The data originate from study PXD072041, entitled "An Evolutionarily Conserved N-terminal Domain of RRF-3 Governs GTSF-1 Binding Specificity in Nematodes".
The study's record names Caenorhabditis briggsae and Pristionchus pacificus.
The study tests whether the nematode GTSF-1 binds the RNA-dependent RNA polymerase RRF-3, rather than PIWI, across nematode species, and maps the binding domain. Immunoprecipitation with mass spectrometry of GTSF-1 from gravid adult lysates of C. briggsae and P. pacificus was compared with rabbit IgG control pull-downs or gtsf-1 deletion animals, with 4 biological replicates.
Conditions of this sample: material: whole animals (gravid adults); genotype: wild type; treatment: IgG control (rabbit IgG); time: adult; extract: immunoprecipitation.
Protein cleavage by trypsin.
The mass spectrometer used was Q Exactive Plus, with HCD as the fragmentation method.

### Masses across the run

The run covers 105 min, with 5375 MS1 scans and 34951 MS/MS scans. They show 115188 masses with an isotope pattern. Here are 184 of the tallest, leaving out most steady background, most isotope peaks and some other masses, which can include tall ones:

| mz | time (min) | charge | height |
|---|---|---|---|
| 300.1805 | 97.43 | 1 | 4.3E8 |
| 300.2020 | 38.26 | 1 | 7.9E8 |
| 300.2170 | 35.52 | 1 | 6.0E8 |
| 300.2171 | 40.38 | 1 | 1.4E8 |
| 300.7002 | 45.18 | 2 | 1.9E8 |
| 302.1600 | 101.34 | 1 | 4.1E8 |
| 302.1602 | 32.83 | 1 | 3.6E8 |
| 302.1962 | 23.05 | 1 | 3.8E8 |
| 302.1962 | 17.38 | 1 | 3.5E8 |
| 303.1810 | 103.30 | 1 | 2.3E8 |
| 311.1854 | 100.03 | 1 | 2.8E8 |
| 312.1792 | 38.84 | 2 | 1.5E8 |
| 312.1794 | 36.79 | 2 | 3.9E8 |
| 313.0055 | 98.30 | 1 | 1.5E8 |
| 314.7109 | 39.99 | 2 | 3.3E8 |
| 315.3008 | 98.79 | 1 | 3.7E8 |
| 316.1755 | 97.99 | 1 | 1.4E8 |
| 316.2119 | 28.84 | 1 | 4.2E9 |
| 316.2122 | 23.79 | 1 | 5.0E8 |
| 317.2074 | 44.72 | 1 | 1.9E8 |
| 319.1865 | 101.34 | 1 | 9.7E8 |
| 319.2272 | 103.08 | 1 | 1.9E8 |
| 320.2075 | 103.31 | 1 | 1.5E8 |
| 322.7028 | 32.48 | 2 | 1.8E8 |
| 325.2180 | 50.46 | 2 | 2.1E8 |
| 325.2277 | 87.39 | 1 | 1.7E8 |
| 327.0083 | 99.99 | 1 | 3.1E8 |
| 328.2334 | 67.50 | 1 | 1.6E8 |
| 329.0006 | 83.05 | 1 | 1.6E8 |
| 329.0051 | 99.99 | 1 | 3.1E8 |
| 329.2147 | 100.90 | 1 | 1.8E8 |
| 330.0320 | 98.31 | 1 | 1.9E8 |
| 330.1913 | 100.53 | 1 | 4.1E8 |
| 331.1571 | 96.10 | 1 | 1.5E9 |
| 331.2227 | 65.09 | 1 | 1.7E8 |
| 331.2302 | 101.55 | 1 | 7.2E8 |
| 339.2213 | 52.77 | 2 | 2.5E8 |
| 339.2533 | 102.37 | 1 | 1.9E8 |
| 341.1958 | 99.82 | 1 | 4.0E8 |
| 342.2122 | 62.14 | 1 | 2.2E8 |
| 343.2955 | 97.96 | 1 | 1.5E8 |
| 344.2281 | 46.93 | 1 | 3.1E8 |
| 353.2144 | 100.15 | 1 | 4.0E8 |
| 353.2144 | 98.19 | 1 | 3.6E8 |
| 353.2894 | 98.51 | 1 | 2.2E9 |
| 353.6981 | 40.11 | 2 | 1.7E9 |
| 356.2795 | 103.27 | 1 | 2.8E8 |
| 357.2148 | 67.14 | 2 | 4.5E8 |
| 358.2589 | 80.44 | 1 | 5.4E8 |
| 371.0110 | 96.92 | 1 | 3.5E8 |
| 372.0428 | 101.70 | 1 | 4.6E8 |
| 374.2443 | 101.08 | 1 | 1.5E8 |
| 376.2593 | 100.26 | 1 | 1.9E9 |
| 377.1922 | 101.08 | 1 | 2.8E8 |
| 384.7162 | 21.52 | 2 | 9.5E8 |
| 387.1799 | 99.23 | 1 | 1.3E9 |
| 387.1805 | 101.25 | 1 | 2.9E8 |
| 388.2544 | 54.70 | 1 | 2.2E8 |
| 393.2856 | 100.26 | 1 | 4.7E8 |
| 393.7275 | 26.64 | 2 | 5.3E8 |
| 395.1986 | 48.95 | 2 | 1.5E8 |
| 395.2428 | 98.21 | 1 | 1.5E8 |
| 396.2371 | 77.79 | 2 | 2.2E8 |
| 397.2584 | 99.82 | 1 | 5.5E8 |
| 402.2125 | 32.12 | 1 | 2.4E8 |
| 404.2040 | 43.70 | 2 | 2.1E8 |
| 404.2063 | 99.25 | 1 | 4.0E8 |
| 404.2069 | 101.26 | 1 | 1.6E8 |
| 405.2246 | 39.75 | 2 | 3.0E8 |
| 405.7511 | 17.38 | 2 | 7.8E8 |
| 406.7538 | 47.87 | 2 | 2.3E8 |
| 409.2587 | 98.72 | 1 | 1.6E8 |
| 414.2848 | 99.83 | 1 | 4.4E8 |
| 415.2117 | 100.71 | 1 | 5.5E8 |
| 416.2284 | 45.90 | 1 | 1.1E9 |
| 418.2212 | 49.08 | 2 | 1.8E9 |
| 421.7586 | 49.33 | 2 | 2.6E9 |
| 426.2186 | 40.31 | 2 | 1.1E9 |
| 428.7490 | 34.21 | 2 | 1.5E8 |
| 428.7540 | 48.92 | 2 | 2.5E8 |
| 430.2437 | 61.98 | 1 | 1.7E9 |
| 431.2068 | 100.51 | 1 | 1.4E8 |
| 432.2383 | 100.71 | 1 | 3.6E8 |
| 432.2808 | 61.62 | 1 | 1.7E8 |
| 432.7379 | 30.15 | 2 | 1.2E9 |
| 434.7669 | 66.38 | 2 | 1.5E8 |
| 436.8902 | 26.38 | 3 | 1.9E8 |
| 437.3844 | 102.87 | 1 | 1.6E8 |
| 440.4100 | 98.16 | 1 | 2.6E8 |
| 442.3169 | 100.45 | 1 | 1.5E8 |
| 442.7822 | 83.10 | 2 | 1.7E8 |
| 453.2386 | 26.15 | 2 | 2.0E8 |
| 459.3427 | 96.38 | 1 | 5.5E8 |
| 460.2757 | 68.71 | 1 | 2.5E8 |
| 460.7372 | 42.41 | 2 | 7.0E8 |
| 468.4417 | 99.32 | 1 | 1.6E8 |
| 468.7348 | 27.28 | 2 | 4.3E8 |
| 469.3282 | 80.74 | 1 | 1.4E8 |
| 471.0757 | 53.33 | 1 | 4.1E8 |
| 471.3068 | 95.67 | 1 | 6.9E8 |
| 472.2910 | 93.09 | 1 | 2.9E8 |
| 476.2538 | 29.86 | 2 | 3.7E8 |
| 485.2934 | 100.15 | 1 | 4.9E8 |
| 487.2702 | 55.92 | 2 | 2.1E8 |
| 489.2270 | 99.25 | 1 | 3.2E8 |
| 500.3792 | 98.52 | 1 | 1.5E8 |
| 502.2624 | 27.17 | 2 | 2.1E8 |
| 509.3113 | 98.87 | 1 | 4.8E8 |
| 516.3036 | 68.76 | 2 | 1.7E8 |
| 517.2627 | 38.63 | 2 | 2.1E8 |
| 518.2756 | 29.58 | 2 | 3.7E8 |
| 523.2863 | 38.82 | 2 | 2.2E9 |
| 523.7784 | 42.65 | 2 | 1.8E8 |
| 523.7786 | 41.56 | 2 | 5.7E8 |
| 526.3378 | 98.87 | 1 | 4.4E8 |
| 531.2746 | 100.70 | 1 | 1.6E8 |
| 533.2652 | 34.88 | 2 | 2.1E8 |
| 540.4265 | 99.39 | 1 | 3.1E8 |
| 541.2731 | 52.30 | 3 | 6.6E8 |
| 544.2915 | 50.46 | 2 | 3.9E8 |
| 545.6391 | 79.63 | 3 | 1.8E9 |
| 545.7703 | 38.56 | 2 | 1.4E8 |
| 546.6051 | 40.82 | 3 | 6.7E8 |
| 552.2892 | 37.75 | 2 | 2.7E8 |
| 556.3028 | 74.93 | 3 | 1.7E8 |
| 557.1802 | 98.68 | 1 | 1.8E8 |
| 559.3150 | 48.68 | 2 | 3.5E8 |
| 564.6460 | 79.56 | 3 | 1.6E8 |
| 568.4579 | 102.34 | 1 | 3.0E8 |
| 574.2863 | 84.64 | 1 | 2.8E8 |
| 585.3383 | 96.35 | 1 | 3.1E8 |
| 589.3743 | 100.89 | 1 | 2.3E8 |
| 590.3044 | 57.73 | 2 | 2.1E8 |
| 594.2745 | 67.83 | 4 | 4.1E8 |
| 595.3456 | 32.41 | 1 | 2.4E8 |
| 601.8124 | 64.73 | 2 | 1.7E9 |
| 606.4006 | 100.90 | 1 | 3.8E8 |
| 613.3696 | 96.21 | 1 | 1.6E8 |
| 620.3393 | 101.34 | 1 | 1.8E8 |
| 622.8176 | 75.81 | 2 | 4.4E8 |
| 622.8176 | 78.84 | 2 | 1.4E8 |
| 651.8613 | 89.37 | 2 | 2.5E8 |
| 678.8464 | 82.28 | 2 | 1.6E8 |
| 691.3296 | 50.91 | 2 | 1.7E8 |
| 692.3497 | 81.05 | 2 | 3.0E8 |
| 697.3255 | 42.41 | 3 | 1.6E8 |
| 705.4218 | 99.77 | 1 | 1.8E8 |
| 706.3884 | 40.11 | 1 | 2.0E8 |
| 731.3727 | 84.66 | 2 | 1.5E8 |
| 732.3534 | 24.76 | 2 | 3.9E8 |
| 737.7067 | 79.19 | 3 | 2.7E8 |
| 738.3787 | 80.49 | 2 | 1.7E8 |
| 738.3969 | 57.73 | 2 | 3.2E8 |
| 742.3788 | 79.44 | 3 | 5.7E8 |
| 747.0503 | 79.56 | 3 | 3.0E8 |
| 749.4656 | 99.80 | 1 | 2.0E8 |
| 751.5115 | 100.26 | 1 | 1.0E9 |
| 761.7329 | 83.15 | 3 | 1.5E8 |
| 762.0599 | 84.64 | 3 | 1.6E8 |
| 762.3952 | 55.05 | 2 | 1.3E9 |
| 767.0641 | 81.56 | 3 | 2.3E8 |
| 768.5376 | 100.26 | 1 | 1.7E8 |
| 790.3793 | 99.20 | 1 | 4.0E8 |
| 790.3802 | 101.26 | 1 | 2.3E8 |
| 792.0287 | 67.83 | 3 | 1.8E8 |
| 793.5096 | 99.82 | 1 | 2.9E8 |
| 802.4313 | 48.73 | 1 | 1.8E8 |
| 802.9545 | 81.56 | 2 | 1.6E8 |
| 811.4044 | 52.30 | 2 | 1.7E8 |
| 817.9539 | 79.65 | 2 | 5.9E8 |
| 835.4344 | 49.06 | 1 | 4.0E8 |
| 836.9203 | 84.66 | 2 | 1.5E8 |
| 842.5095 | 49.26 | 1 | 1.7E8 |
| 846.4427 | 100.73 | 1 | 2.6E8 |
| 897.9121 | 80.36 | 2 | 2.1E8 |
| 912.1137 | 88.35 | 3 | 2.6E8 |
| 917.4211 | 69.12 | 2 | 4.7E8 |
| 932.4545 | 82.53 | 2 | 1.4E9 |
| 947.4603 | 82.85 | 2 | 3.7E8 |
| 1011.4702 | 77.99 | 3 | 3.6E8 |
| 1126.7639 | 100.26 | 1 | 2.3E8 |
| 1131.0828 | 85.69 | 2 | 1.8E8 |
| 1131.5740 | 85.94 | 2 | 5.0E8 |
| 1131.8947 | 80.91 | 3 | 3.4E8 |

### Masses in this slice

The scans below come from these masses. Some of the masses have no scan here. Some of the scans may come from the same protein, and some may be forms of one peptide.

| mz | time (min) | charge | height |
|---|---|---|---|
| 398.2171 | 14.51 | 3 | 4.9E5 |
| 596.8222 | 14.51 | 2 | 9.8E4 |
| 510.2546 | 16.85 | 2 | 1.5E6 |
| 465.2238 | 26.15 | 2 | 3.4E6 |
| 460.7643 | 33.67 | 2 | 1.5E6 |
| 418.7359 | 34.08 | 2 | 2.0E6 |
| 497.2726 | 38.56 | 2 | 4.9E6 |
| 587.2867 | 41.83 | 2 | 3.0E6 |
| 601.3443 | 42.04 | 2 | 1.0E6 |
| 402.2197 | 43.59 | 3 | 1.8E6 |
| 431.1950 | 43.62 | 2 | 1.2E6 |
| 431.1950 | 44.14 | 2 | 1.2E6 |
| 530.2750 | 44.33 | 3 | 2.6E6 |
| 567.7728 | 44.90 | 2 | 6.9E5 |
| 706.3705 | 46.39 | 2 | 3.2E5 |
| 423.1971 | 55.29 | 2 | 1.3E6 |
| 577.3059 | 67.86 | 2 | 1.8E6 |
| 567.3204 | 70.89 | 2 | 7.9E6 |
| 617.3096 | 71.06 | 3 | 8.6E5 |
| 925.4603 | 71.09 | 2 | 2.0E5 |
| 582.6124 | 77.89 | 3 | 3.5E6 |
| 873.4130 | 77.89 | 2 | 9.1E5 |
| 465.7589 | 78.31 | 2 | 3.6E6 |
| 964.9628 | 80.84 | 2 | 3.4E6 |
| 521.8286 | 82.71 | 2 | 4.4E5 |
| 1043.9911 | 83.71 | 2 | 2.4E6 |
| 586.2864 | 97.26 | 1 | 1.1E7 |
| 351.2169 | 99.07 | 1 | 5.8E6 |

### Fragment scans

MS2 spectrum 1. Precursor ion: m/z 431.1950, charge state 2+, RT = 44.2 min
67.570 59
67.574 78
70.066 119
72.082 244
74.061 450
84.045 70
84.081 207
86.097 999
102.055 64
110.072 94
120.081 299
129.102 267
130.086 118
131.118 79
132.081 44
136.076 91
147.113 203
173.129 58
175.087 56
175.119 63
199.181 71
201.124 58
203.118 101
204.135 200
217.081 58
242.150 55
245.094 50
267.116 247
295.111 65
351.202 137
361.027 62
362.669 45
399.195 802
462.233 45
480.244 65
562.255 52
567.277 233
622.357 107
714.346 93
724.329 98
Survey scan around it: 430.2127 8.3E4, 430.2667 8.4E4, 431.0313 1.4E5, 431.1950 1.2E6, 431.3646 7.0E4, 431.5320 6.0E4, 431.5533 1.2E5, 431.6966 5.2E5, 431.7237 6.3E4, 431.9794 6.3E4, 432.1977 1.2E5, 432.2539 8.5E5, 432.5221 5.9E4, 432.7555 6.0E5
Call: M[Oxidation]FSEFGK
Chance of being right: 99%
Also possible: nothing close
Protein: Pab-1 (WBGene00109652, A0A2A6B4K7, Pristionchus pacificus)
Assignments: 84.045 is Imm-E-H2O | 84.081 is Imm-K-NH3 | 102.055 is Imm-E | 120.081 is Imm-F | 129.102 is y(1)-H2O | 130.086 is y(1)-NH3 | 147.113 is y(1) | 204.135 is y(2) | 267.116 is a(2) | 295.111 is b(2) | 351.202 is y(3) | 399.195 is prec-CH4SO(2+) | 462.233 is y(4)-H2O | 480.244 is y(4) | 567.277 is y(5) | 714.346 is y(6)

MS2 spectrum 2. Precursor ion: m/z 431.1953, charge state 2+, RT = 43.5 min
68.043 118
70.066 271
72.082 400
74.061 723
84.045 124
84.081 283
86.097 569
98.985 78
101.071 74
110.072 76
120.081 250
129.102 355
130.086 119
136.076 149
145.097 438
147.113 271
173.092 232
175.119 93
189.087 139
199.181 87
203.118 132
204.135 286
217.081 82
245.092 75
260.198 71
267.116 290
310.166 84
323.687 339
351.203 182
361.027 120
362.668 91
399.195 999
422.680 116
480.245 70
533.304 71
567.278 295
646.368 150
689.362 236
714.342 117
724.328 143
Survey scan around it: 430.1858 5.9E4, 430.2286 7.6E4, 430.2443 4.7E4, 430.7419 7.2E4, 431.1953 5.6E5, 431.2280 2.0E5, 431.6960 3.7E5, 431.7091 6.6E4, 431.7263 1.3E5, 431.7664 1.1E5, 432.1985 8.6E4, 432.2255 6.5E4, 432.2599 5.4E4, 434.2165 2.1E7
Same precursor as scan 1. Shared peaks include scan 1's y(1), y(2), y(3), y(4), y(5) and y(6).
Call: M[Oxidation]FSEFGK
Chance of being right: 99%
Also possible: nothing close
Protein: Pab-1 (WBGene00109652, A0A2A6B4K7, Pristionchus pacificus)
Assignments: 84.045 is Imm-E-H2O | 84.081 is Imm-K-NH3 | 120.081 is Imm-F | 129.102 is y(1)-H2O | 130.086 is y(1)-NH3 | 147.113 is y(1) | 204.135 is y(2) | 267.116 is a(2) | 351.203 is y(3) | 399.195 is prec-CH4SO(2+) | 422.680 is prec-NH3(2+) | 480.245 is y(4) | 567.278 is y(5) | 714.342 is y(6)

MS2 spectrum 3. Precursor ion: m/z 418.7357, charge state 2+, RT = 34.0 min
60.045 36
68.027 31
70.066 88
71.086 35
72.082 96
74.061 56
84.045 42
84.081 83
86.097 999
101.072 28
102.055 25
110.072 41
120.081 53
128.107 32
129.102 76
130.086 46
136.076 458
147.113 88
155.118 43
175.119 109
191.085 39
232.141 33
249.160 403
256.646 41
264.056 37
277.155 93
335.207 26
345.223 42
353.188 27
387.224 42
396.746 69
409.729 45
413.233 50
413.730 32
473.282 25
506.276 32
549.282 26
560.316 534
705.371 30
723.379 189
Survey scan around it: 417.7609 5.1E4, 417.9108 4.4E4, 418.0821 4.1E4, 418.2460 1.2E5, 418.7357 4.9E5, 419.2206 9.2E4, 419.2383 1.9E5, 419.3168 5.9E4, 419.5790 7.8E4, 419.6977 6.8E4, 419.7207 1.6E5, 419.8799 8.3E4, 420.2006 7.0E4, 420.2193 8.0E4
Call: IYSQIGR
Chance of being right: 95%
Also possible: nothing close
Protein: Pab-1 (WBGene00109652, A0A2A6B4K7, Pristionchus pacificus)
Assignments: 60.045 is Imm-S | 84.045 is Imm-Q-NH3 | 86.097 is Imm-L/I | 101.072 is Imm-Q | 136.076 is Imm-Y | 175.119 is y(1) | 232.141 is y(2) | 249.160 is a(2) | 277.155 is b(2) | 345.223 is y(3) | 353.188 is y(6)-H2O(2+) | 409.729 is prec-H2O(2+) | 473.282 is y(4) | 560.316 is y(5) | 705.371 is y(6)-H2O | 723.379 is y(6)

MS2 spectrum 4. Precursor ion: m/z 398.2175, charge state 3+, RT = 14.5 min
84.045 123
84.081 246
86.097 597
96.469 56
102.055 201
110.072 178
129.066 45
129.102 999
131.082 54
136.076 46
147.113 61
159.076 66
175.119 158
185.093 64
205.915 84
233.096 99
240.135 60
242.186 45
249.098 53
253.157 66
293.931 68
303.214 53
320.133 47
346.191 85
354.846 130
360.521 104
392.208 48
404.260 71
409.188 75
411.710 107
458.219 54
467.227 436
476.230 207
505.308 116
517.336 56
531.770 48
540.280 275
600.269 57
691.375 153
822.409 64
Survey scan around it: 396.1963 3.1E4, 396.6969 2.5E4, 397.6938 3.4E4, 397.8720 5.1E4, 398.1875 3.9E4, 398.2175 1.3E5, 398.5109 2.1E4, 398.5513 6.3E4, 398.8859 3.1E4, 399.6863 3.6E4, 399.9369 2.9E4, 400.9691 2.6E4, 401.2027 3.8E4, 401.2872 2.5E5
Call: LKEMGETTKR
Chance of being right: 99%
Also possible: nothing close
Protein: Pab-1 (WBGene00109652, A0A2A6B4K7, Pristionchus pacificus)
Assignments: 84.045 is Imm-E-H2O | 84.081 is Imm-K-NH3 | 86.097 is Imm-L/I | 102.055 is Imm-E | 175.119 is y(1) | 242.186 is b(2) | 253.157 is y(4)(2+) | 303.214 is y(2) | 346.191 is y(6)(2+) | 360.521 is y(9)(3+) | 392.208 is prec-H2O(3+) | 404.260 is y(3) | 411.710 is y(7)(2+) | 467.227 is y(8)-H2O(2+) | 476.230 is y(8)(2+) | 505.308 is y(4) | 531.770 is y(9)-NH3(2+) | 540.280 is y(9)(2+) | 691.375 is y(6) | 822.409 is y(7)

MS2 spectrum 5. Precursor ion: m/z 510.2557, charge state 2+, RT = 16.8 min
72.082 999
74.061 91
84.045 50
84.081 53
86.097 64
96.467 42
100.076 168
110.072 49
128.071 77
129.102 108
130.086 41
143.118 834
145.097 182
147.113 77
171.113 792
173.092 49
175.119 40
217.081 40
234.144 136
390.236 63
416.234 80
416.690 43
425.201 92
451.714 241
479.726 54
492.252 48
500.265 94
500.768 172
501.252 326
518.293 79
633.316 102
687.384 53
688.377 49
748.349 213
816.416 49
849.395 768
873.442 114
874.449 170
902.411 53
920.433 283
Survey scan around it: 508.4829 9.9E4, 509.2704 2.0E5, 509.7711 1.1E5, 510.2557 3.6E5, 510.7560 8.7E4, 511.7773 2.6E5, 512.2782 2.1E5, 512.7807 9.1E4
Call: VATDDQGVSK
Chance of being right: 99%
Also possible: nothing close
Protein: Pab-1 (WBGene00109652, A0A2A6B4K7, Pristionchus pacificus)
Assignments: 72.082 is Imm-V | 74.061 is Imm-T | 84.045 is Imm-Q-NH3 | 84.081 is Imm-K-NH3 | 129.102 is y(1)-H2O | 130.086 is y(1)-NH3 | 143.118 is a(2) | 145.097 is int(AT-CO) | 147.113 is y(1) | 171.113 is b(2) | 173.092 is int(AT) | 217.081 is int(TD) | 234.144 is y(2) | 390.236 is y(4) | 416.690 is y(8)-NH3(2+) | 425.201 is y(8)(2+) | 451.714 is y(9)-H2O(2+) | 501.252 is prec-H2O(2+) | 518.293 is y(5) | 633.316 is y(6) | 748.349 is y(7) | 849.395 is y(8) | 920.433 is y(9)

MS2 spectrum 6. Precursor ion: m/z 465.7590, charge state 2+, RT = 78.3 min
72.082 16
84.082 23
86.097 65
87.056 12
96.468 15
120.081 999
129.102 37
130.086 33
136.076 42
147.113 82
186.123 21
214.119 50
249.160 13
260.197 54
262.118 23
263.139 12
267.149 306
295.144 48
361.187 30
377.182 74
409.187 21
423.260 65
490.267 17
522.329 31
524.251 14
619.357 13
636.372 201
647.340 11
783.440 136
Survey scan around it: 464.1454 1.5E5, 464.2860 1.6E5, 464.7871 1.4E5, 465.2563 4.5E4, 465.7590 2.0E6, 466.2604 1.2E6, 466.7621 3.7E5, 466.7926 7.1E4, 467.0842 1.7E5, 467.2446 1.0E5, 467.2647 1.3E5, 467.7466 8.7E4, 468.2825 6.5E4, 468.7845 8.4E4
Call: FFNVYIK
Chance of being right: 99%
Also possible: nothing close
Protein: Pab-1 (WBGene00109652, A0A2A6B4K7, Pristionchus pacificus)
Assignments: 72.082 is Imm-V | 84.082 is Imm-K-NH3 | 86.097 is Imm-L/I | 87.056 is Imm-N | 120.081 is Imm-F | 129.102 is y(1)-H2O | 130.086 is y(1)-NH3 | 136.076 is Imm-Y | 147.113 is y(1) | 186.123 is int(NV-CO) | 214.119 is int(NV) | 260.197 is y(2) | 262.118 is int(FN) | 263.139 is int(VY) | 267.149 is a(2) | 295.144 is b(2) | 361.187 is int(FNV) | 377.182 is int(NVY) | 409.187 is b(3) | 423.260 is y(3) | 490.267 is int(NVYI) | 522.329 is y(4) | 524.251 is int(FNVY) | 636.372 is y(5) | 783.440 is y(6)

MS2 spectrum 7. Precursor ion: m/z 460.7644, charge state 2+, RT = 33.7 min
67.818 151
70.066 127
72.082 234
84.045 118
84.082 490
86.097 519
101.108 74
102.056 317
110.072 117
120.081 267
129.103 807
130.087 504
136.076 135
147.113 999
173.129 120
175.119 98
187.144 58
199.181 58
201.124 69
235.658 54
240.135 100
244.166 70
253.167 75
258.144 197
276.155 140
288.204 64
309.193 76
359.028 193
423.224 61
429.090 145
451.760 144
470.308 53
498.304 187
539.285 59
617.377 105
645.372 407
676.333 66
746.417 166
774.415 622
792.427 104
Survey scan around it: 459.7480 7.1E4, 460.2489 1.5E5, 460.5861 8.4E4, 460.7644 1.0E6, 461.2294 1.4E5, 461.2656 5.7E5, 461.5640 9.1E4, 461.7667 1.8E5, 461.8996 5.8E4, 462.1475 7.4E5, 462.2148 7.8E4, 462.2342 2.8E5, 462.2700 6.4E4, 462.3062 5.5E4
Call: LREVFEK
Chance of being right: 70%
Also possible: LLRDFEK (confidence 10%); IREVFEK (confidence 5%); something unlisted (confidence 15%)
Protein: Pab-1 (WBGene00109652, A0A2A6B4K7, Pristionchus pacificus), if the peptide is right
Assignments, assuming the first: 72.082 is Imm-V | 84.045 is Imm-E-H2O | 84.082 is Imm-K-NH3 | 86.097 is Imm-L/I | 101.108 is Imm-K | 102.056 is Imm-E | 120.081 is Imm-F | 129.103 is y(1)-H2O | 130.087 is y(1)-NH3 | 147.113 is y(1) | 253.167 is b(2)-NH3 | 258.144 is y(2)-H2O | 276.155 is y(2) | 423.224 is y(3) | 451.760 is prec-H2O(2+) | 470.308 is a(4) | 498.304 is b(4) | 617.377 is a(5) | 645.372 is b(5) | 746.417 is a(6) | 774.415 is b(6)

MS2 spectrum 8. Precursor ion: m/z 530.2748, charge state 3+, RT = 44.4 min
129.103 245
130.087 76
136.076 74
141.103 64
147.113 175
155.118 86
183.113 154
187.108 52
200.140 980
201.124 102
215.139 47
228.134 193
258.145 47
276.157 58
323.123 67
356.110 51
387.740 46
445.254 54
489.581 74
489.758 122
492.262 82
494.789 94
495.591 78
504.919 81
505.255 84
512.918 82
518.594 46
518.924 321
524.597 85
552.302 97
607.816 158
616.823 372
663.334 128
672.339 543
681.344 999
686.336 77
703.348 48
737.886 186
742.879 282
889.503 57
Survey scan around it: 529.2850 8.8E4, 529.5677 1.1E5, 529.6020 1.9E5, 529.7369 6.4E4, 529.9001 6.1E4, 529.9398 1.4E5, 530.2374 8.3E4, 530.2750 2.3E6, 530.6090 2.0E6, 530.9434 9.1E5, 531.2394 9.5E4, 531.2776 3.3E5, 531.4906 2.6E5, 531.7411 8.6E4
Call: NLEEDVDKEKLEK
Chance of being right: 99%
Also possible: nothing close
Protein: Pab-1 (WBGene00109652, A0A2A6B4K7, Pristionchus pacificus)
Assignments: 129.103 is y(1)-H2O | 130.087 is y(1)-NH3 | 147.113 is y(1) | 200.140 is a(2) | 228.134 is b(2) | 258.145 is y(2)-H2O | 276.157 is y(2) | 387.740 is y(6)(2+) | 445.254 is y(7)(2+) | 492.262 is y(12)(3+) | 494.789 is y(8)(2+) | 524.597 is prec-NH3(3+) | 552.302 is y(9)(2+) | 607.816 is y(10)-H2O(2+) | 616.823 is y(10)(2+) | 672.339 is y(11)-H2O(2+) | 681.344 is y(11)(2+) | 737.886 is y(12)(2+) | 889.503 is y(7)

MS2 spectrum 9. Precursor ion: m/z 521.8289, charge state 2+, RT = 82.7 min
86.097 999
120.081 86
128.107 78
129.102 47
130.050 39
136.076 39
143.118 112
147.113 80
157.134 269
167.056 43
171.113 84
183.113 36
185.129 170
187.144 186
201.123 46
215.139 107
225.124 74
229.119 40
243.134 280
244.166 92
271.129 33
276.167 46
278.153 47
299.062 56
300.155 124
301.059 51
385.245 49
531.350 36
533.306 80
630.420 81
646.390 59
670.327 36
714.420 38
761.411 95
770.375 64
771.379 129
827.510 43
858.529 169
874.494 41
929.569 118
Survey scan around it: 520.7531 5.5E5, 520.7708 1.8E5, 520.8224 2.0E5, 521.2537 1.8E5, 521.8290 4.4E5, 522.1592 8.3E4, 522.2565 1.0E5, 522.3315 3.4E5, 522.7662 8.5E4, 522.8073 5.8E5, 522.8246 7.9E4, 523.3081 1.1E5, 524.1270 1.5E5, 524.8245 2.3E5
Call: IADIVTALVK
Chance of being right: 99%
Also possible: nothing close
Protein: Probable U2 small nuclear ribonucleoprotein A' (WBGene00096327, A0A2A6CVP8, Pristionchus pacificus)
Assignments: 86.097 is Imm-L/I | 129.102 is y(1)-H2O | 147.113 is y(1) | 157.134 is a(2) | 183.113 is int(VT-H2O) | 185.129 is b(2) | 201.123 is int(VT) | 229.119 is int(DI) | 300.155 is b(3) | 385.245 is int(IVTA) | 531.350 is y(5) | 630.420 is y(6) | 858.529 is y(8) | 929.569 is y(9)

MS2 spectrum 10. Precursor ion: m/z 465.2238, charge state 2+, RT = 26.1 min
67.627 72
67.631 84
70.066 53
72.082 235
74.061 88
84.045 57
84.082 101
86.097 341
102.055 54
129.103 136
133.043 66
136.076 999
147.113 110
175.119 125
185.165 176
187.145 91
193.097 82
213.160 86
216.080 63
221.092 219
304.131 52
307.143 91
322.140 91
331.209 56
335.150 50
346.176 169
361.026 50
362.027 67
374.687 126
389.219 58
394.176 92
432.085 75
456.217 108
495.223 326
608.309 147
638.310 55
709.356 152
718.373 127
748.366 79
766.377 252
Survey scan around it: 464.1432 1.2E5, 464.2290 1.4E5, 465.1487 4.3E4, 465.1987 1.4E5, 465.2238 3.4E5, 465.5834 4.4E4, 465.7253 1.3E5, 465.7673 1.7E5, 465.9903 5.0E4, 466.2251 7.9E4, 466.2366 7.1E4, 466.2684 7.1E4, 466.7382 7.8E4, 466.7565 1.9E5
Call: YGTITSC[Carbamidomethyl]K
Chance of being right: 99%
Also possible: nothing close
Protein: Pab-1 (WBGene00109652, A0A2A6B4K7, Pristionchus pacificus)
Assignments: 74.061 is Imm-T | 84.082 is Imm-K-NH3 | 86.097 is Imm-L/I | 129.103 is y(1)-H2O | 133.043 is Imm-C(cam) | 136.076 is Imm-Y | 147.113 is y(1) | 193.097 is a(2) | 221.092 is b(2) | 304.131 is b(3)-H2O | 307.143 is y(2) | 322.140 is b(3) | 346.176 is y(6)-H2O(2+) | 374.687 is y(7)-H2O(2+) | 394.176 is y(3) | 456.217 is prec-H2O(2+) | 495.223 is y(4) | 608.309 is y(5) | 709.356 is y(6) | 748.366 is y(7)-H2O | 766.377 is y(7)

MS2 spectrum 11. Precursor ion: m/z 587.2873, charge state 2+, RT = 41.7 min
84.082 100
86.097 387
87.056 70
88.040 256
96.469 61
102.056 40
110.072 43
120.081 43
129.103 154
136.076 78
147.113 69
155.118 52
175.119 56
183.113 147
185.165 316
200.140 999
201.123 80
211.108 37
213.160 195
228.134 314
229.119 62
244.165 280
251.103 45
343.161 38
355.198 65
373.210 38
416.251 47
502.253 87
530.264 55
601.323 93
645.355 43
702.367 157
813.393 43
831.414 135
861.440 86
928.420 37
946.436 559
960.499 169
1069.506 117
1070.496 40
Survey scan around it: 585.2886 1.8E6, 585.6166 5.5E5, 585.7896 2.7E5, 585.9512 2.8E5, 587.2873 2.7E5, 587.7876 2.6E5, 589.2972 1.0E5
Call: NLDETVEEPK
Chance of being right: 99%
Also possible: nothing close
Protein: Pab-1 (WBGene00109652, A0A2A6B4K7, Pristionchus pacificus)
Assignments: 84.082 is Imm-K-NH3 | 86.097 is Imm-L/I | 87.056 is a(1) | 88.040 is Imm-D | 102.056 is Imm-E | 129.103 is y(1)-H2O | 147.113 is y(1) | 183.113 is int(TV-H2O) | 200.140 is a(2) | 201.123 is int(TV) | 211.108 is b(2)-NH3 | 228.134 is b(2) | 229.119 is int(LD) | 244.165 is y(2) | 343.161 is b(3) | 355.198 is y(3)-H2O | 373.210 is y(3) | 502.253 is y(4) | 530.264 is y(9)(2+) | 601.323 is y(5) | 702.367 is y(6) | 813.393 is y(7)-H2O | 831.414 is y(7) | 928.420 is y(8)-H2O | 946.436 is y(8)

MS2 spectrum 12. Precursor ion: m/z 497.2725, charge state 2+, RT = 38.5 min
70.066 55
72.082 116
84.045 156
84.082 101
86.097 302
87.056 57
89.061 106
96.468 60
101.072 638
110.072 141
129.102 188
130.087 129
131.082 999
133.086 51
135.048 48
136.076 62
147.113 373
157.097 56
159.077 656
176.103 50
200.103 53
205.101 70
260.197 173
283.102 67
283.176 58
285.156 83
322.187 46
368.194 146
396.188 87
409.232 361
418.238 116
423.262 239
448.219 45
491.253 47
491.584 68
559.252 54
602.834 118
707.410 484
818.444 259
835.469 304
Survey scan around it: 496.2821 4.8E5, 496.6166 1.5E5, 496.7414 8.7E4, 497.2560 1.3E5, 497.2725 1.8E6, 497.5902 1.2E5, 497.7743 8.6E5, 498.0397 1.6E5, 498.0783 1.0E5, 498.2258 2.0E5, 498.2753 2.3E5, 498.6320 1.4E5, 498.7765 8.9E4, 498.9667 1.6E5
Call: SAQGNIYIK
Chance of being right: 99%
Also possible: nothing close
Protein: Pab-1 (WBGene00109652, A0A2A6B4K7, Pristionchus pacificus)
Assignments: 84.045 is Imm-Q-NH3 | 84.082 is Imm-K-NH3 | 86.097 is Imm-L/I | 87.056 is Imm-N | 101.072 is Imm-Q | 129.102 is y(1)-H2O | 130.087 is y(1)-NH3 | 131.082 is a(2) | 136.076 is Imm-Y | 147.113 is y(1) | 159.077 is b(2) | 200.103 is int(AQ) | 260.197 is y(2) | 285.156 is int(GNI) | 418.238 is y(7)(2+) | 423.262 is y(3) | 448.219 is int(GNIY) | 707.410 is y(6) | 818.444 is y(7)-NH3 | 835.469 is y(7)

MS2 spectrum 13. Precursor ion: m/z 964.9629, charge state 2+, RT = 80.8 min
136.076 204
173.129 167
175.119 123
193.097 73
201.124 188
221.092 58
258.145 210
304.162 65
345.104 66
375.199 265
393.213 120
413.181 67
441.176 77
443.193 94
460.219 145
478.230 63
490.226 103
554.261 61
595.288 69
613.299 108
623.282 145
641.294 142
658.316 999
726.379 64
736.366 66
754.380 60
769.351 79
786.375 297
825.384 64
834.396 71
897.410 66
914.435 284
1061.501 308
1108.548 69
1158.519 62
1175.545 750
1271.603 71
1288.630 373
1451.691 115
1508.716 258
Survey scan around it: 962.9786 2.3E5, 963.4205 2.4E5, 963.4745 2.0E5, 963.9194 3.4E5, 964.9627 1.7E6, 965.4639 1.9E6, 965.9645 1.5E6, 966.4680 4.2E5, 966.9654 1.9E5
Call: SLGYGYINFQQPADAER
Chance of being right: 99%
Also possible: nothing close
Protein: Pab-1 (WBGene00109652, A0A2A6B4K7, Pristionchus pacificus)
Assignments: 136.076 is Imm-Y | 173.129 is a(2) | 175.119 is y(1) | 193.097 is int(GY-CO) | 201.124 is b(2) | 221.092 is int(GY) | 258.145 is b(3) | 304.162 is y(2) | 375.199 is y(3) | 441.176 is int(GYGY) | 460.219 is b(5)-H2O | 478.230 is b(5) | 490.226 is y(4) | 613.299 is a(6) | 623.282 is b(6)-H2O | 641.294 is b(6) | 658.316 is y(6) | 726.379 is a(7) | 736.366 is b(7)-H2O | 754.380 is b(7) | 769.351 is y(7)-NH3 | 786.375 is y(7) | 897.410 is y(8)-NH3 | 914.435 is y(8) | 1061.501 is y(9) | 1158.519 is y(10)-NH3 | 1175.545 is y(10) | 1271.603 is b(11) | 1288.630 is y(11) | 1451.691 is y(12) | 1508.716 is y(13)

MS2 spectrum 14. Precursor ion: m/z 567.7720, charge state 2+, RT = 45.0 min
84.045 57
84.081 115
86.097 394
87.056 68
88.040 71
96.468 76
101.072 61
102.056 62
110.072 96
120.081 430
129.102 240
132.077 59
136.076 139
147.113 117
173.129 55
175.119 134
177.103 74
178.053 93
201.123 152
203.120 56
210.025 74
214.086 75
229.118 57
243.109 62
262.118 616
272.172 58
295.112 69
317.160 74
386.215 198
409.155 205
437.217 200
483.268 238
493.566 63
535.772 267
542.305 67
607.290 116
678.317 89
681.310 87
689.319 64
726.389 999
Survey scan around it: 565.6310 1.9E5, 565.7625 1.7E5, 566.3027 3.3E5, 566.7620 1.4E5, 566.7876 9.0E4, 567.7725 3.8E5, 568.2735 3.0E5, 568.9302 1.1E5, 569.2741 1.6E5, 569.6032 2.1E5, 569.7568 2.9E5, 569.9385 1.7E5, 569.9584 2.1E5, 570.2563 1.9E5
Call: GGFM[Oxidation]PSGVPNR
Chance of being right: 75%
Also possible: something unlisted (confidence 25%)
Protein: Pab-1 (WBGene00109652, A0A2A6B4K7, Pristionchus pacificus), if the peptide is right
Assignments: 87.056 is a(2) | 120.081 is Imm-F | 175.119 is y(1) | 262.118 is b(3) | 295.112 is int(FM[Oxidation]) | 386.215 is y(3) | 409.155 is b(4) | 437.217 is y(8)(2+) | 535.772 is prec-CH4SO(2+) | 542.305 is y(5) | 726.389 is y(7)

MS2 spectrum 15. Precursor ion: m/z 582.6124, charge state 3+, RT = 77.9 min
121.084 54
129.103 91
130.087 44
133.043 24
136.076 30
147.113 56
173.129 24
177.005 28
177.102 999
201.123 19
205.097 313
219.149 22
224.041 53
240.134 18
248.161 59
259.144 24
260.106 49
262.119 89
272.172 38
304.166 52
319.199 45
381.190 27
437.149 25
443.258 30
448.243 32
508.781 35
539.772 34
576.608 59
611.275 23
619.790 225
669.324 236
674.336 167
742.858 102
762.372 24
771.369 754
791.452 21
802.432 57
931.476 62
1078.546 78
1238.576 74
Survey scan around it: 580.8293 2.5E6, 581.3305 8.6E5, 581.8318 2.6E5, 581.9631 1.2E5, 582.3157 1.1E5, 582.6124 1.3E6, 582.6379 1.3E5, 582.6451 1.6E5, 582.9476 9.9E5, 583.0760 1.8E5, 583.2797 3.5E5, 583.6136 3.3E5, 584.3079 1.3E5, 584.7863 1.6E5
Call: GFGFVC[Carbamidomethyl]FEKPEEATK
Chance of being right: 99%
Also possible: nothing close
Protein: Pab-1 (WBGene00109652, A0A2A6B4K7, Pristionchus pacificus)
Assignments: 129.103 is y(1)-H2O | 130.087 is y(1)-NH3 | 133.043 is Imm-C(cam) | 147.113 is y(1) | 177.102 is a(2) | 205.097 is b(2) | 248.161 is y(2) | 260.106 is int(VC[Carbamidomethyl]) | 262.119 is b(3) | 304.166 is int(GFV) | 319.199 is y(3) | 437.149 is int(C[Carbamidomethyl]FE) | 448.243 is y(4) | 539.772 is y(9)(2+) | 576.608 is prec-H2O(3+) | 611.275 is y(10)-NH3(2+) | 619.790 is y(10)(2+) | 669.324 is y(11)(2+) | 674.336 is y(6) | 742.858 is y(12)(2+) | 771.369 is y(13)(2+) | 802.432 is y(7) | 931.476 is y(8) | 1078.546 is y(9) | 1238.576 is y(10)

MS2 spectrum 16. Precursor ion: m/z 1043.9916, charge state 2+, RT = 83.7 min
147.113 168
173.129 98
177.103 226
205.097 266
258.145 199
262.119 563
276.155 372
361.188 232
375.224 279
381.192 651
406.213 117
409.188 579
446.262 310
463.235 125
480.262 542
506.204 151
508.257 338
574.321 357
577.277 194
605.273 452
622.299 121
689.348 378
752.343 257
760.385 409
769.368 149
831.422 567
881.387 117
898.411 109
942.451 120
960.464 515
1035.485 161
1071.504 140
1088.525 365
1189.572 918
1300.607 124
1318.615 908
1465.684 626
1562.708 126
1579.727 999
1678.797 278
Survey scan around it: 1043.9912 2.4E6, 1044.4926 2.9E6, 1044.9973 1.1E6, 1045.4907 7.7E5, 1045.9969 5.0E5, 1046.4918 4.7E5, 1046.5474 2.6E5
Call: GFGFVNFETQEAADQAVEK
Chance of being right: 99%
Also possible: nothing close
Protein: Pab-1 (WBGene00109652, A0A2A6B4K7, Pristionchus pacificus)
Assignments: 147.113 is y(1) | 177.103 is a(2) | 205.097 is b(2) | 258.145 is y(2)-H2O | 262.119 is b(3) | 276.155 is y(2) | 361.188 is int(FVN) | 375.224 is y(3) | 381.192 is a(4) | 409.188 is b(4) | 446.262 is y(4) | 480.262 is a(5) | 508.257 is b(5) | 574.321 is y(5) | 605.273 is b(6)-NH3 | 622.299 is b(6) | 689.348 is y(6) | 752.343 is b(7)-NH3 | 760.385 is y(7) | 769.368 is b(7) | 831.422 is y(8) | 881.387 is b(8)-NH3 | 898.411 is b(8) | 942.451 is y(9)-H2O | 960.464 is y(9) | 1035.485 is prec-NH3(2+) | 1071.504 is y(10)-NH3 | 1088.525 is y(10) | 1189.572 is y(11) | 1300.607 is y(12)-H2O | 1318.615 is y(12) | 1465.684 is y(13) | 1562.708 is y(14)-NH3 | 1579.727 is y(14) | 1678.797 is y(15)

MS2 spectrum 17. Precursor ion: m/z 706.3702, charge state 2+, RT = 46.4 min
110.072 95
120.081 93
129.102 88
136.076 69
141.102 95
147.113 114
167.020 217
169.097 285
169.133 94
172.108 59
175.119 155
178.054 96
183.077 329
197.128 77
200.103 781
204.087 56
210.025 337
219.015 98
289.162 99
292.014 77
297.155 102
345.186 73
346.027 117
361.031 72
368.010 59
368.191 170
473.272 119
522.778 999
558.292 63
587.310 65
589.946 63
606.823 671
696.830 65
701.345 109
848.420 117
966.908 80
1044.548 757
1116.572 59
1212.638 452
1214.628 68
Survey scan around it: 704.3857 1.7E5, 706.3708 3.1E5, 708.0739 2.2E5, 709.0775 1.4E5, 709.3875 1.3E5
Call: AQPAPVFNNPQTK
Chance of being right: 99%
Also possible: nothing close
Protein: Probable U2 small nuclear ribonucleoprotein A' (WBGene00096327, A0A2A6CVP8, Pristionchus pacificus)
Assignments: 120.081 is Imm-F | 129.102 is y(1)-H2O | 141.102 is int(PA-CO) | 147.113 is y(1) | 169.097 is int(PA) | 169.133 is int(PV-CO) | 172.108 is a(2) | 183.077 is b(2)-NH3 | 197.128 is int(PV) | 200.103 is b(2) | 297.155 is b(3) | 368.191 is b(4) | 473.272 is y(4) | 522.778 is y(9)(2+) | 558.292 is y(10)(2+) | 587.310 is y(5) | 606.823 is y(11)(2+) | 848.420 is y(7) | 1044.548 is y(9) | 1212.638 is y(11)

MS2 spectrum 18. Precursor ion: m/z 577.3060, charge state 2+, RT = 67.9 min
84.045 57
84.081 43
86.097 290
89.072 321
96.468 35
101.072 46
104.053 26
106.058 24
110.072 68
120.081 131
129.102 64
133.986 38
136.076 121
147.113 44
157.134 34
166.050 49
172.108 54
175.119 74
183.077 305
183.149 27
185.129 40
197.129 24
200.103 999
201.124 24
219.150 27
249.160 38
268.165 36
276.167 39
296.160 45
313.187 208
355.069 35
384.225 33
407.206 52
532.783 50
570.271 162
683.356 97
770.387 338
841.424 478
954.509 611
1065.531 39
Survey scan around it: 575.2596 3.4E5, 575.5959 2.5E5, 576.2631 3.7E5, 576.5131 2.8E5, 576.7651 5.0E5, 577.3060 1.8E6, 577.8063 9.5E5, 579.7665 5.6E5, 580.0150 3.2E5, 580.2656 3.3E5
Call: AQLASLYMTR
Chance of being right: 99%
Also possible: nothing close
Protein: Pab-1 (WBGene00109652, A0A2A6B4K7, Pristionchus pacificus)
Assignments: 84.045 is Imm-Q-NH3 | 86.097 is Imm-L/I | 101.072 is Imm-Q | 104.053 is Imm-M | 136.076 is Imm-Y | 157.134 is int(LA-CO) | 172.108 is a(2) | 175.119 is y(1) | 183.077 is b(2)-NH3 | 185.129 is int(LA) | 200.103 is b(2) | 201.124 is int(SL) | 276.167 is y(2) | 296.160 is b(3)-NH3 | 313.187 is b(3) | 384.225 is b(4) | 407.206 is y(3) | 532.783 is y(9)-H2O(2+) | 570.271 is y(4) | 683.356 is y(5) | 770.387 is y(6) | 841.424 is y(7) | 954.509 is y(8) | 1065.531 is y(9)-NH3

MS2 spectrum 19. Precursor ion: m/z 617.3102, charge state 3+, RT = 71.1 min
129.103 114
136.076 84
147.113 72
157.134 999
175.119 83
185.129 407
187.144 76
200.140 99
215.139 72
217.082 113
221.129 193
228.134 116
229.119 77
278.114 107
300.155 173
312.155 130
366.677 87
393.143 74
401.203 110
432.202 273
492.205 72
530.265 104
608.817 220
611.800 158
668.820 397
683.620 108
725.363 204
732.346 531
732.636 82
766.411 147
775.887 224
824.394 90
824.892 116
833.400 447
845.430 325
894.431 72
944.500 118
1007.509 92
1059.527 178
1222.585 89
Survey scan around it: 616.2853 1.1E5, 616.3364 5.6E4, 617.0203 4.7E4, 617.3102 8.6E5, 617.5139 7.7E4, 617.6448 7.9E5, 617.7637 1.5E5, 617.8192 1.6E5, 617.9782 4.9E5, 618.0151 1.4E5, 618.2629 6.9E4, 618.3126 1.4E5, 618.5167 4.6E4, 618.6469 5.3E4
Call: ALDTLNYDVIN[Deamidated]GKPC[Carbamidomethyl]R
Chance of being right: 95%
Also possible: nothing close
Protein: Pab-1 (WBGene00109652, A0A2A6B4K7, Pristionchus pacificus)
Assignments: 136.076 is Imm-Y | 157.134 is a(2) | 175.119 is y(1) | 185.129 is b(2) | 187.144 is int(TL-CO) | 200.140 is int(LN-CO) | 215.139 is int(TL) | 217.082 is int(DT) | 228.134 is int(LN) | 229.119 is int(LD) | 278.114 is int(NY) | 300.155 is b(3) | 366.677 is y(6)(2+) | 393.143 is int(NYD) | 401.203 is b(4) | 432.202 is y(3) | 530.265 is y(9)(2+) | 611.800 is y(10)(2+) | 668.820 is y(11)(2+) | 725.363 is y(12)(2+) | 732.346 is y(6) | 775.887 is y(13)(2+) | 824.394 is y(14)-H2O(2+) | 824.892 is y(14)-NH3(2+) | 833.400 is y(14)(2+) | 845.430 is y(7) | 944.500 is y(8) | 1059.527 is y(9) | 1222.585 is y(10)

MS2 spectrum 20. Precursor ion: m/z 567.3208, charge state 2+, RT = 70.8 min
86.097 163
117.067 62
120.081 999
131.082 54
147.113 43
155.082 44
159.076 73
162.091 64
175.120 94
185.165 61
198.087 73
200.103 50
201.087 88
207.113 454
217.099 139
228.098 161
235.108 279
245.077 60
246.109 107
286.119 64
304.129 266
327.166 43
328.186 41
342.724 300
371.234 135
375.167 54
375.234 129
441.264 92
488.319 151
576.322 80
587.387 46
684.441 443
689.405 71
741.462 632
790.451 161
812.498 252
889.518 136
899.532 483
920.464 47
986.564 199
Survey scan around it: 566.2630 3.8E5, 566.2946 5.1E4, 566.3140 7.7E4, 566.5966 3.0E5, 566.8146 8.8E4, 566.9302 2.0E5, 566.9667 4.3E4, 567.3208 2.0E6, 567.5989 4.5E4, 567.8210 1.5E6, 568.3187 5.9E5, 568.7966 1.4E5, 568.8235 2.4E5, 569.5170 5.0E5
Call: FSSAGPVLSIR
Chance of being right: 99%
Also possible: nothing close
Protein: Pab-1 (WBGene00109652, A0A2A6B4K7, Pristionchus pacificus)
Assignments: 86.097 is Imm-L/I | 120.081 is Imm-F | 131.082 is int(SA-CO) | 155.082 is int(GP) | 159.076 is int(SA) | 175.120 is y(1) | 207.113 is a(2) | 217.099 is b(2)-H2O | 228.098 is int(SSA-H2O) | 235.108 is b(2) | 246.109 is int(SSA) | 304.129 is b(3)-H2O | 342.724 is y(6)(2+) | 371.234 is y(7)(2+) | 375.167 is b(4)-H2O | 375.234 is y(3) | 441.264 is y(9)-H2O(2+) | 488.319 is y(4) | 587.387 is y(5) | 684.441 is y(6) | 741.462 is y(7) | 812.498 is y(8) | 899.532 is y(9) | 986.564 is y(10)

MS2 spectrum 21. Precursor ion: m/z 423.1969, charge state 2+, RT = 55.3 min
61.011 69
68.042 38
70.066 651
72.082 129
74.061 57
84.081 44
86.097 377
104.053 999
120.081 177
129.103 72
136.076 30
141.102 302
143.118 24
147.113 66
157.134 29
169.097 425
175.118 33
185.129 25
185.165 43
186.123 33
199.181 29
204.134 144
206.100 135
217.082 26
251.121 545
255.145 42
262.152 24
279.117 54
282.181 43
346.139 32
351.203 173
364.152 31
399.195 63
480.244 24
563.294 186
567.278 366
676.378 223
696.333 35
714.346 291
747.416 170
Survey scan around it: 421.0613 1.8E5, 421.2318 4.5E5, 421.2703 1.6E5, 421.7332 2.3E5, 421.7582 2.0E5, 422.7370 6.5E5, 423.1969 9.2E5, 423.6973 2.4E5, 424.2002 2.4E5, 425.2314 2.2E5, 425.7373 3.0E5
Against scan 1, this peptide measures about 16.00 Da lighter. The peaks in common include scan 1's y(1), y(2), y(3), y(4), y(5) and y(6). Moved by the same mass: that scan's b(2) to 279.117.
Call: MFSEFGK
Chance of being right: 99%
Also possible: nothing close
Protein: Pab-1 (WBGene00109652, A0A2A6B4K7, Pristionchus pacificus)
Assignments: 84.081 is Imm-K-NH3 | 104.053 is Imm-M | 120.081 is Imm-F | 129.103 is y(1)-H2O | 147.113 is y(1) | 186.123 is y(2)-H2O | 204.134 is y(2) | 217.082 is int(SE) | 251.121 is a(2) | 279.117 is b(2) | 346.139 is int(FSE-H2O) | 351.203 is y(3) | 364.152 is int(FSE) | 480.244 is y(4) | 567.278 is y(5) | 696.333 is y(6)-H2O | 714.346 is y(6)

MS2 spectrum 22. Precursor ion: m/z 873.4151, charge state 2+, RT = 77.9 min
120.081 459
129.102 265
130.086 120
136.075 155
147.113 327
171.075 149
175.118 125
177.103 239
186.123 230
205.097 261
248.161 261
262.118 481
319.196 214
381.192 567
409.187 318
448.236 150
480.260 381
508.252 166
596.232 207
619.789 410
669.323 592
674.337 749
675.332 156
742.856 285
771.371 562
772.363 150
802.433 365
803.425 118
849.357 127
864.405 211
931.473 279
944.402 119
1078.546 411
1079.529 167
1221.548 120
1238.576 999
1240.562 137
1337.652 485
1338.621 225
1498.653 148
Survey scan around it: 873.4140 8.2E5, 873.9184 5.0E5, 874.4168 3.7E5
Same neutral mass as scan 15, in a different charge state and at about the same time. The peaks in common include that scan's y(7), y(8), y(9), y(10), y(10)(2+), y(11)(2+), y(12)(2+) and y(13)(2+).
Call: GFGFVC[Carbamidomethyl]FEKPEEATK
Chance of being right: 99%
Also possible: nothing close
Protein: Pab-1 (WBGene00109652, A0A2A6B4K7, Pristionchus pacificus)
Assignments: 120.081 is Imm-F | 129.102 is y(1)-H2O | 130.086 is y(1)-NH3 | 147.113 is y(1) | 177.103 is a(2) | 205.097 is b(2) | 248.161 is y(2) | 262.118 is b(3) | 319.196 is y(3) | 381.192 is a(4) | 409.187 is b(4) | 448.236 is y(4) | 480.260 is a(5) | 508.252 is b(5) | 619.789 is y(10)(2+) | 669.323 is y(11)(2+) | 674.337 is y(6) | 742.856 is y(12)(2+) | 771.371 is y(13)(2+) | 802.433 is y(7) | 864.405 is prec-H2O(2+) | 931.473 is y(8) | 944.402 is b(8) | 1078.546 is y(9) | 1221.548 is y(10)-NH3 | 1238.576 is y(10) | 1337.652 is y(11) | 1498.653 is b(13)

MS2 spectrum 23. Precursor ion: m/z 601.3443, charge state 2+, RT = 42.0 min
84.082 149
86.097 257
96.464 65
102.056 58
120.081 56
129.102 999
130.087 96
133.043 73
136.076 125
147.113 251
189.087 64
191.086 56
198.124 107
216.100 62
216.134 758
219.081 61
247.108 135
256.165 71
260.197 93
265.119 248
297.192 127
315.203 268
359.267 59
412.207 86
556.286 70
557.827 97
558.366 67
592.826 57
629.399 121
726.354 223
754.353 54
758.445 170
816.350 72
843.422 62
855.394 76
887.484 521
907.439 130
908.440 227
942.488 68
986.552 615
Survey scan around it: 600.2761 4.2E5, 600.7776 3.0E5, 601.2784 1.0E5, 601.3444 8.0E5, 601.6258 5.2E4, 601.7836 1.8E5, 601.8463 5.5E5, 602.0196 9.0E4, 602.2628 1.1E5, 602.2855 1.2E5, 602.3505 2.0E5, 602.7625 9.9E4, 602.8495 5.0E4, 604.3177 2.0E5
Call: SKVEEAAQVLK
Chance of being right: 99%
Also possible: nothing close
Protein: Pab-1 (WBGene00109652, A0A2A6B4K7, Pristionchus pacificus)
Assignments: 84.082 is Imm-K-NH3 | 86.097 is Imm-L/I | 102.056 is Imm-E | 129.102 is y(1)-H2O | 130.087 is y(1)-NH3 | 147.113 is y(1) | 198.124 is b(2)-H2O | 216.134 is b(2) | 260.197 is y(2) | 297.192 is b(3)-H2O | 315.203 is b(3) | 359.267 is y(3) | 557.827 is y(10)(2+) | 558.366 is y(5) | 592.826 is prec-NH3(2+) | 629.399 is y(6) | 758.445 is y(7) | 843.422 is b(8) | 887.484 is y(8) | 942.488 is b(9) | 986.552 is y(9)

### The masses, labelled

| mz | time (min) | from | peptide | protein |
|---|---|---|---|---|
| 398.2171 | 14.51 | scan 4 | LKEMGETTKR | Pab-1 (A0A2A6B4K7) |
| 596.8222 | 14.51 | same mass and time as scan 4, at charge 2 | LKEMGETTKR | Pab-1 (A0A2A6B4K7) |
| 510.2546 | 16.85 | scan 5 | VATDDQGVSK | Pab-1 (A0A2A6B4K7) |
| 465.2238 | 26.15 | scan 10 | YGTITSC[Carbamidomethyl]K | Pab-1 (A0A2A6B4K7) |
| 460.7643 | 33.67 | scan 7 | LREVFEK (uncertain) | Pab-1 (A0A2A6B4K7), if the peptide is right |
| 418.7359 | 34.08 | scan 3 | IYSQIGR | Pab-1 (A0A2A6B4K7) |
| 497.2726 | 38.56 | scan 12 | SAQGNIYIK | Pab-1 (A0A2A6B4K7) |
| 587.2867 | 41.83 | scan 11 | NLDETVEEPK | Pab-1 (A0A2A6B4K7) |
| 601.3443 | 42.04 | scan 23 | SKVEEAAQVLK | Pab-1 (A0A2A6B4K7) |
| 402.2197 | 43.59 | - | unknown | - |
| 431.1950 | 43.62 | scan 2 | M[Oxidation]FSEFGK | Pab-1 (A0A2A6B4K7) |
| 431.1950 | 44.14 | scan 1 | M[Oxidation]FSEFGK | Pab-1 (A0A2A6B4K7) |
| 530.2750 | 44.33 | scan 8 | NLEEDVDKEKLEK | Pab-1 (A0A2A6B4K7) |
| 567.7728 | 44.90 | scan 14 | GGFM[Oxidation]PSGVPNR (uncertain) | Pab-1 (A0A2A6B4K7), if the peptide is right |
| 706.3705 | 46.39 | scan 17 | AQPAPVFNNPQTK | Probable U2 small nuclear ribonucleoprotein A' (A0A2A6CVP8) |
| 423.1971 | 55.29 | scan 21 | MFSEFGK | Pab-1 (A0A2A6B4K7) |
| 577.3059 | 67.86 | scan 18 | AQLASLYMTR | Pab-1 (A0A2A6B4K7) |
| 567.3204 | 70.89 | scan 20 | FSSAGPVLSIR | Pab-1 (A0A2A6B4K7) |
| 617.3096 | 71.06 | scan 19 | ALDTLNYDVIN[Deamidated]GKPC[Carbamidomethyl]R | Pab-1 (A0A2A6B4K7) |
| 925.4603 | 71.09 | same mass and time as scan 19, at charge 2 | ALDTLNYDVIN[Deamidated]GKPC[Carbamidomethyl]R | Pab-1 (A0A2A6B4K7) |
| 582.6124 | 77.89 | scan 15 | GFGFVC[Carbamidomethyl]FEKPEEATK | Pab-1 (A0A2A6B4K7) |
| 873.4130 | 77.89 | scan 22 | GFGFVC[Carbamidomethyl]FEKPEEATK | Pab-1 (A0A2A6B4K7) |
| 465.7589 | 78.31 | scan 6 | FFNVYIK | Pab-1 (A0A2A6B4K7) |
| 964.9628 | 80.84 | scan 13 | SLGYGYINFQQPADAER | Pab-1 (A0A2A6B4K7) |
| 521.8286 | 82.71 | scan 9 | IADIVTALVK | Probable U2 small nuclear ribonucleoprotein A' (A0A2A6CVP8) |
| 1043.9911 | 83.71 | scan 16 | GFGFVNFETQEAADQAVEK | Pab-1 (A0A2A6B4K7) |
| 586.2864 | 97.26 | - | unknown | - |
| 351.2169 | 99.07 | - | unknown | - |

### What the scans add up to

- Scans 1, 2, 3, 4, 5, 6, 8, 10, 11, 12, 13, 15, 16, 18, 19, 20, 21, 22 and 23: 16 peptides of Pab-1 (WBGene00109652, A0A2A6B4K7, Pristionchus pacificus). These scans cover residues 674-684, 694-726, 739-747, 773-801, 824-860, 946-955, 963-970, 981-995, 1023-1032, 1205-1211 and 1246-1256 of its 1263 residues. Scans 7 and 14 may belong here too.
- Scans 9 and 17: 2 peptides of Probable U2 small nuclear ribonucleoprotein A' (WBGene00096327, A0A2A6CVP8, Pristionchus pacificus). These scans cover residues 226-238 and 744-753 of its 2017 residues.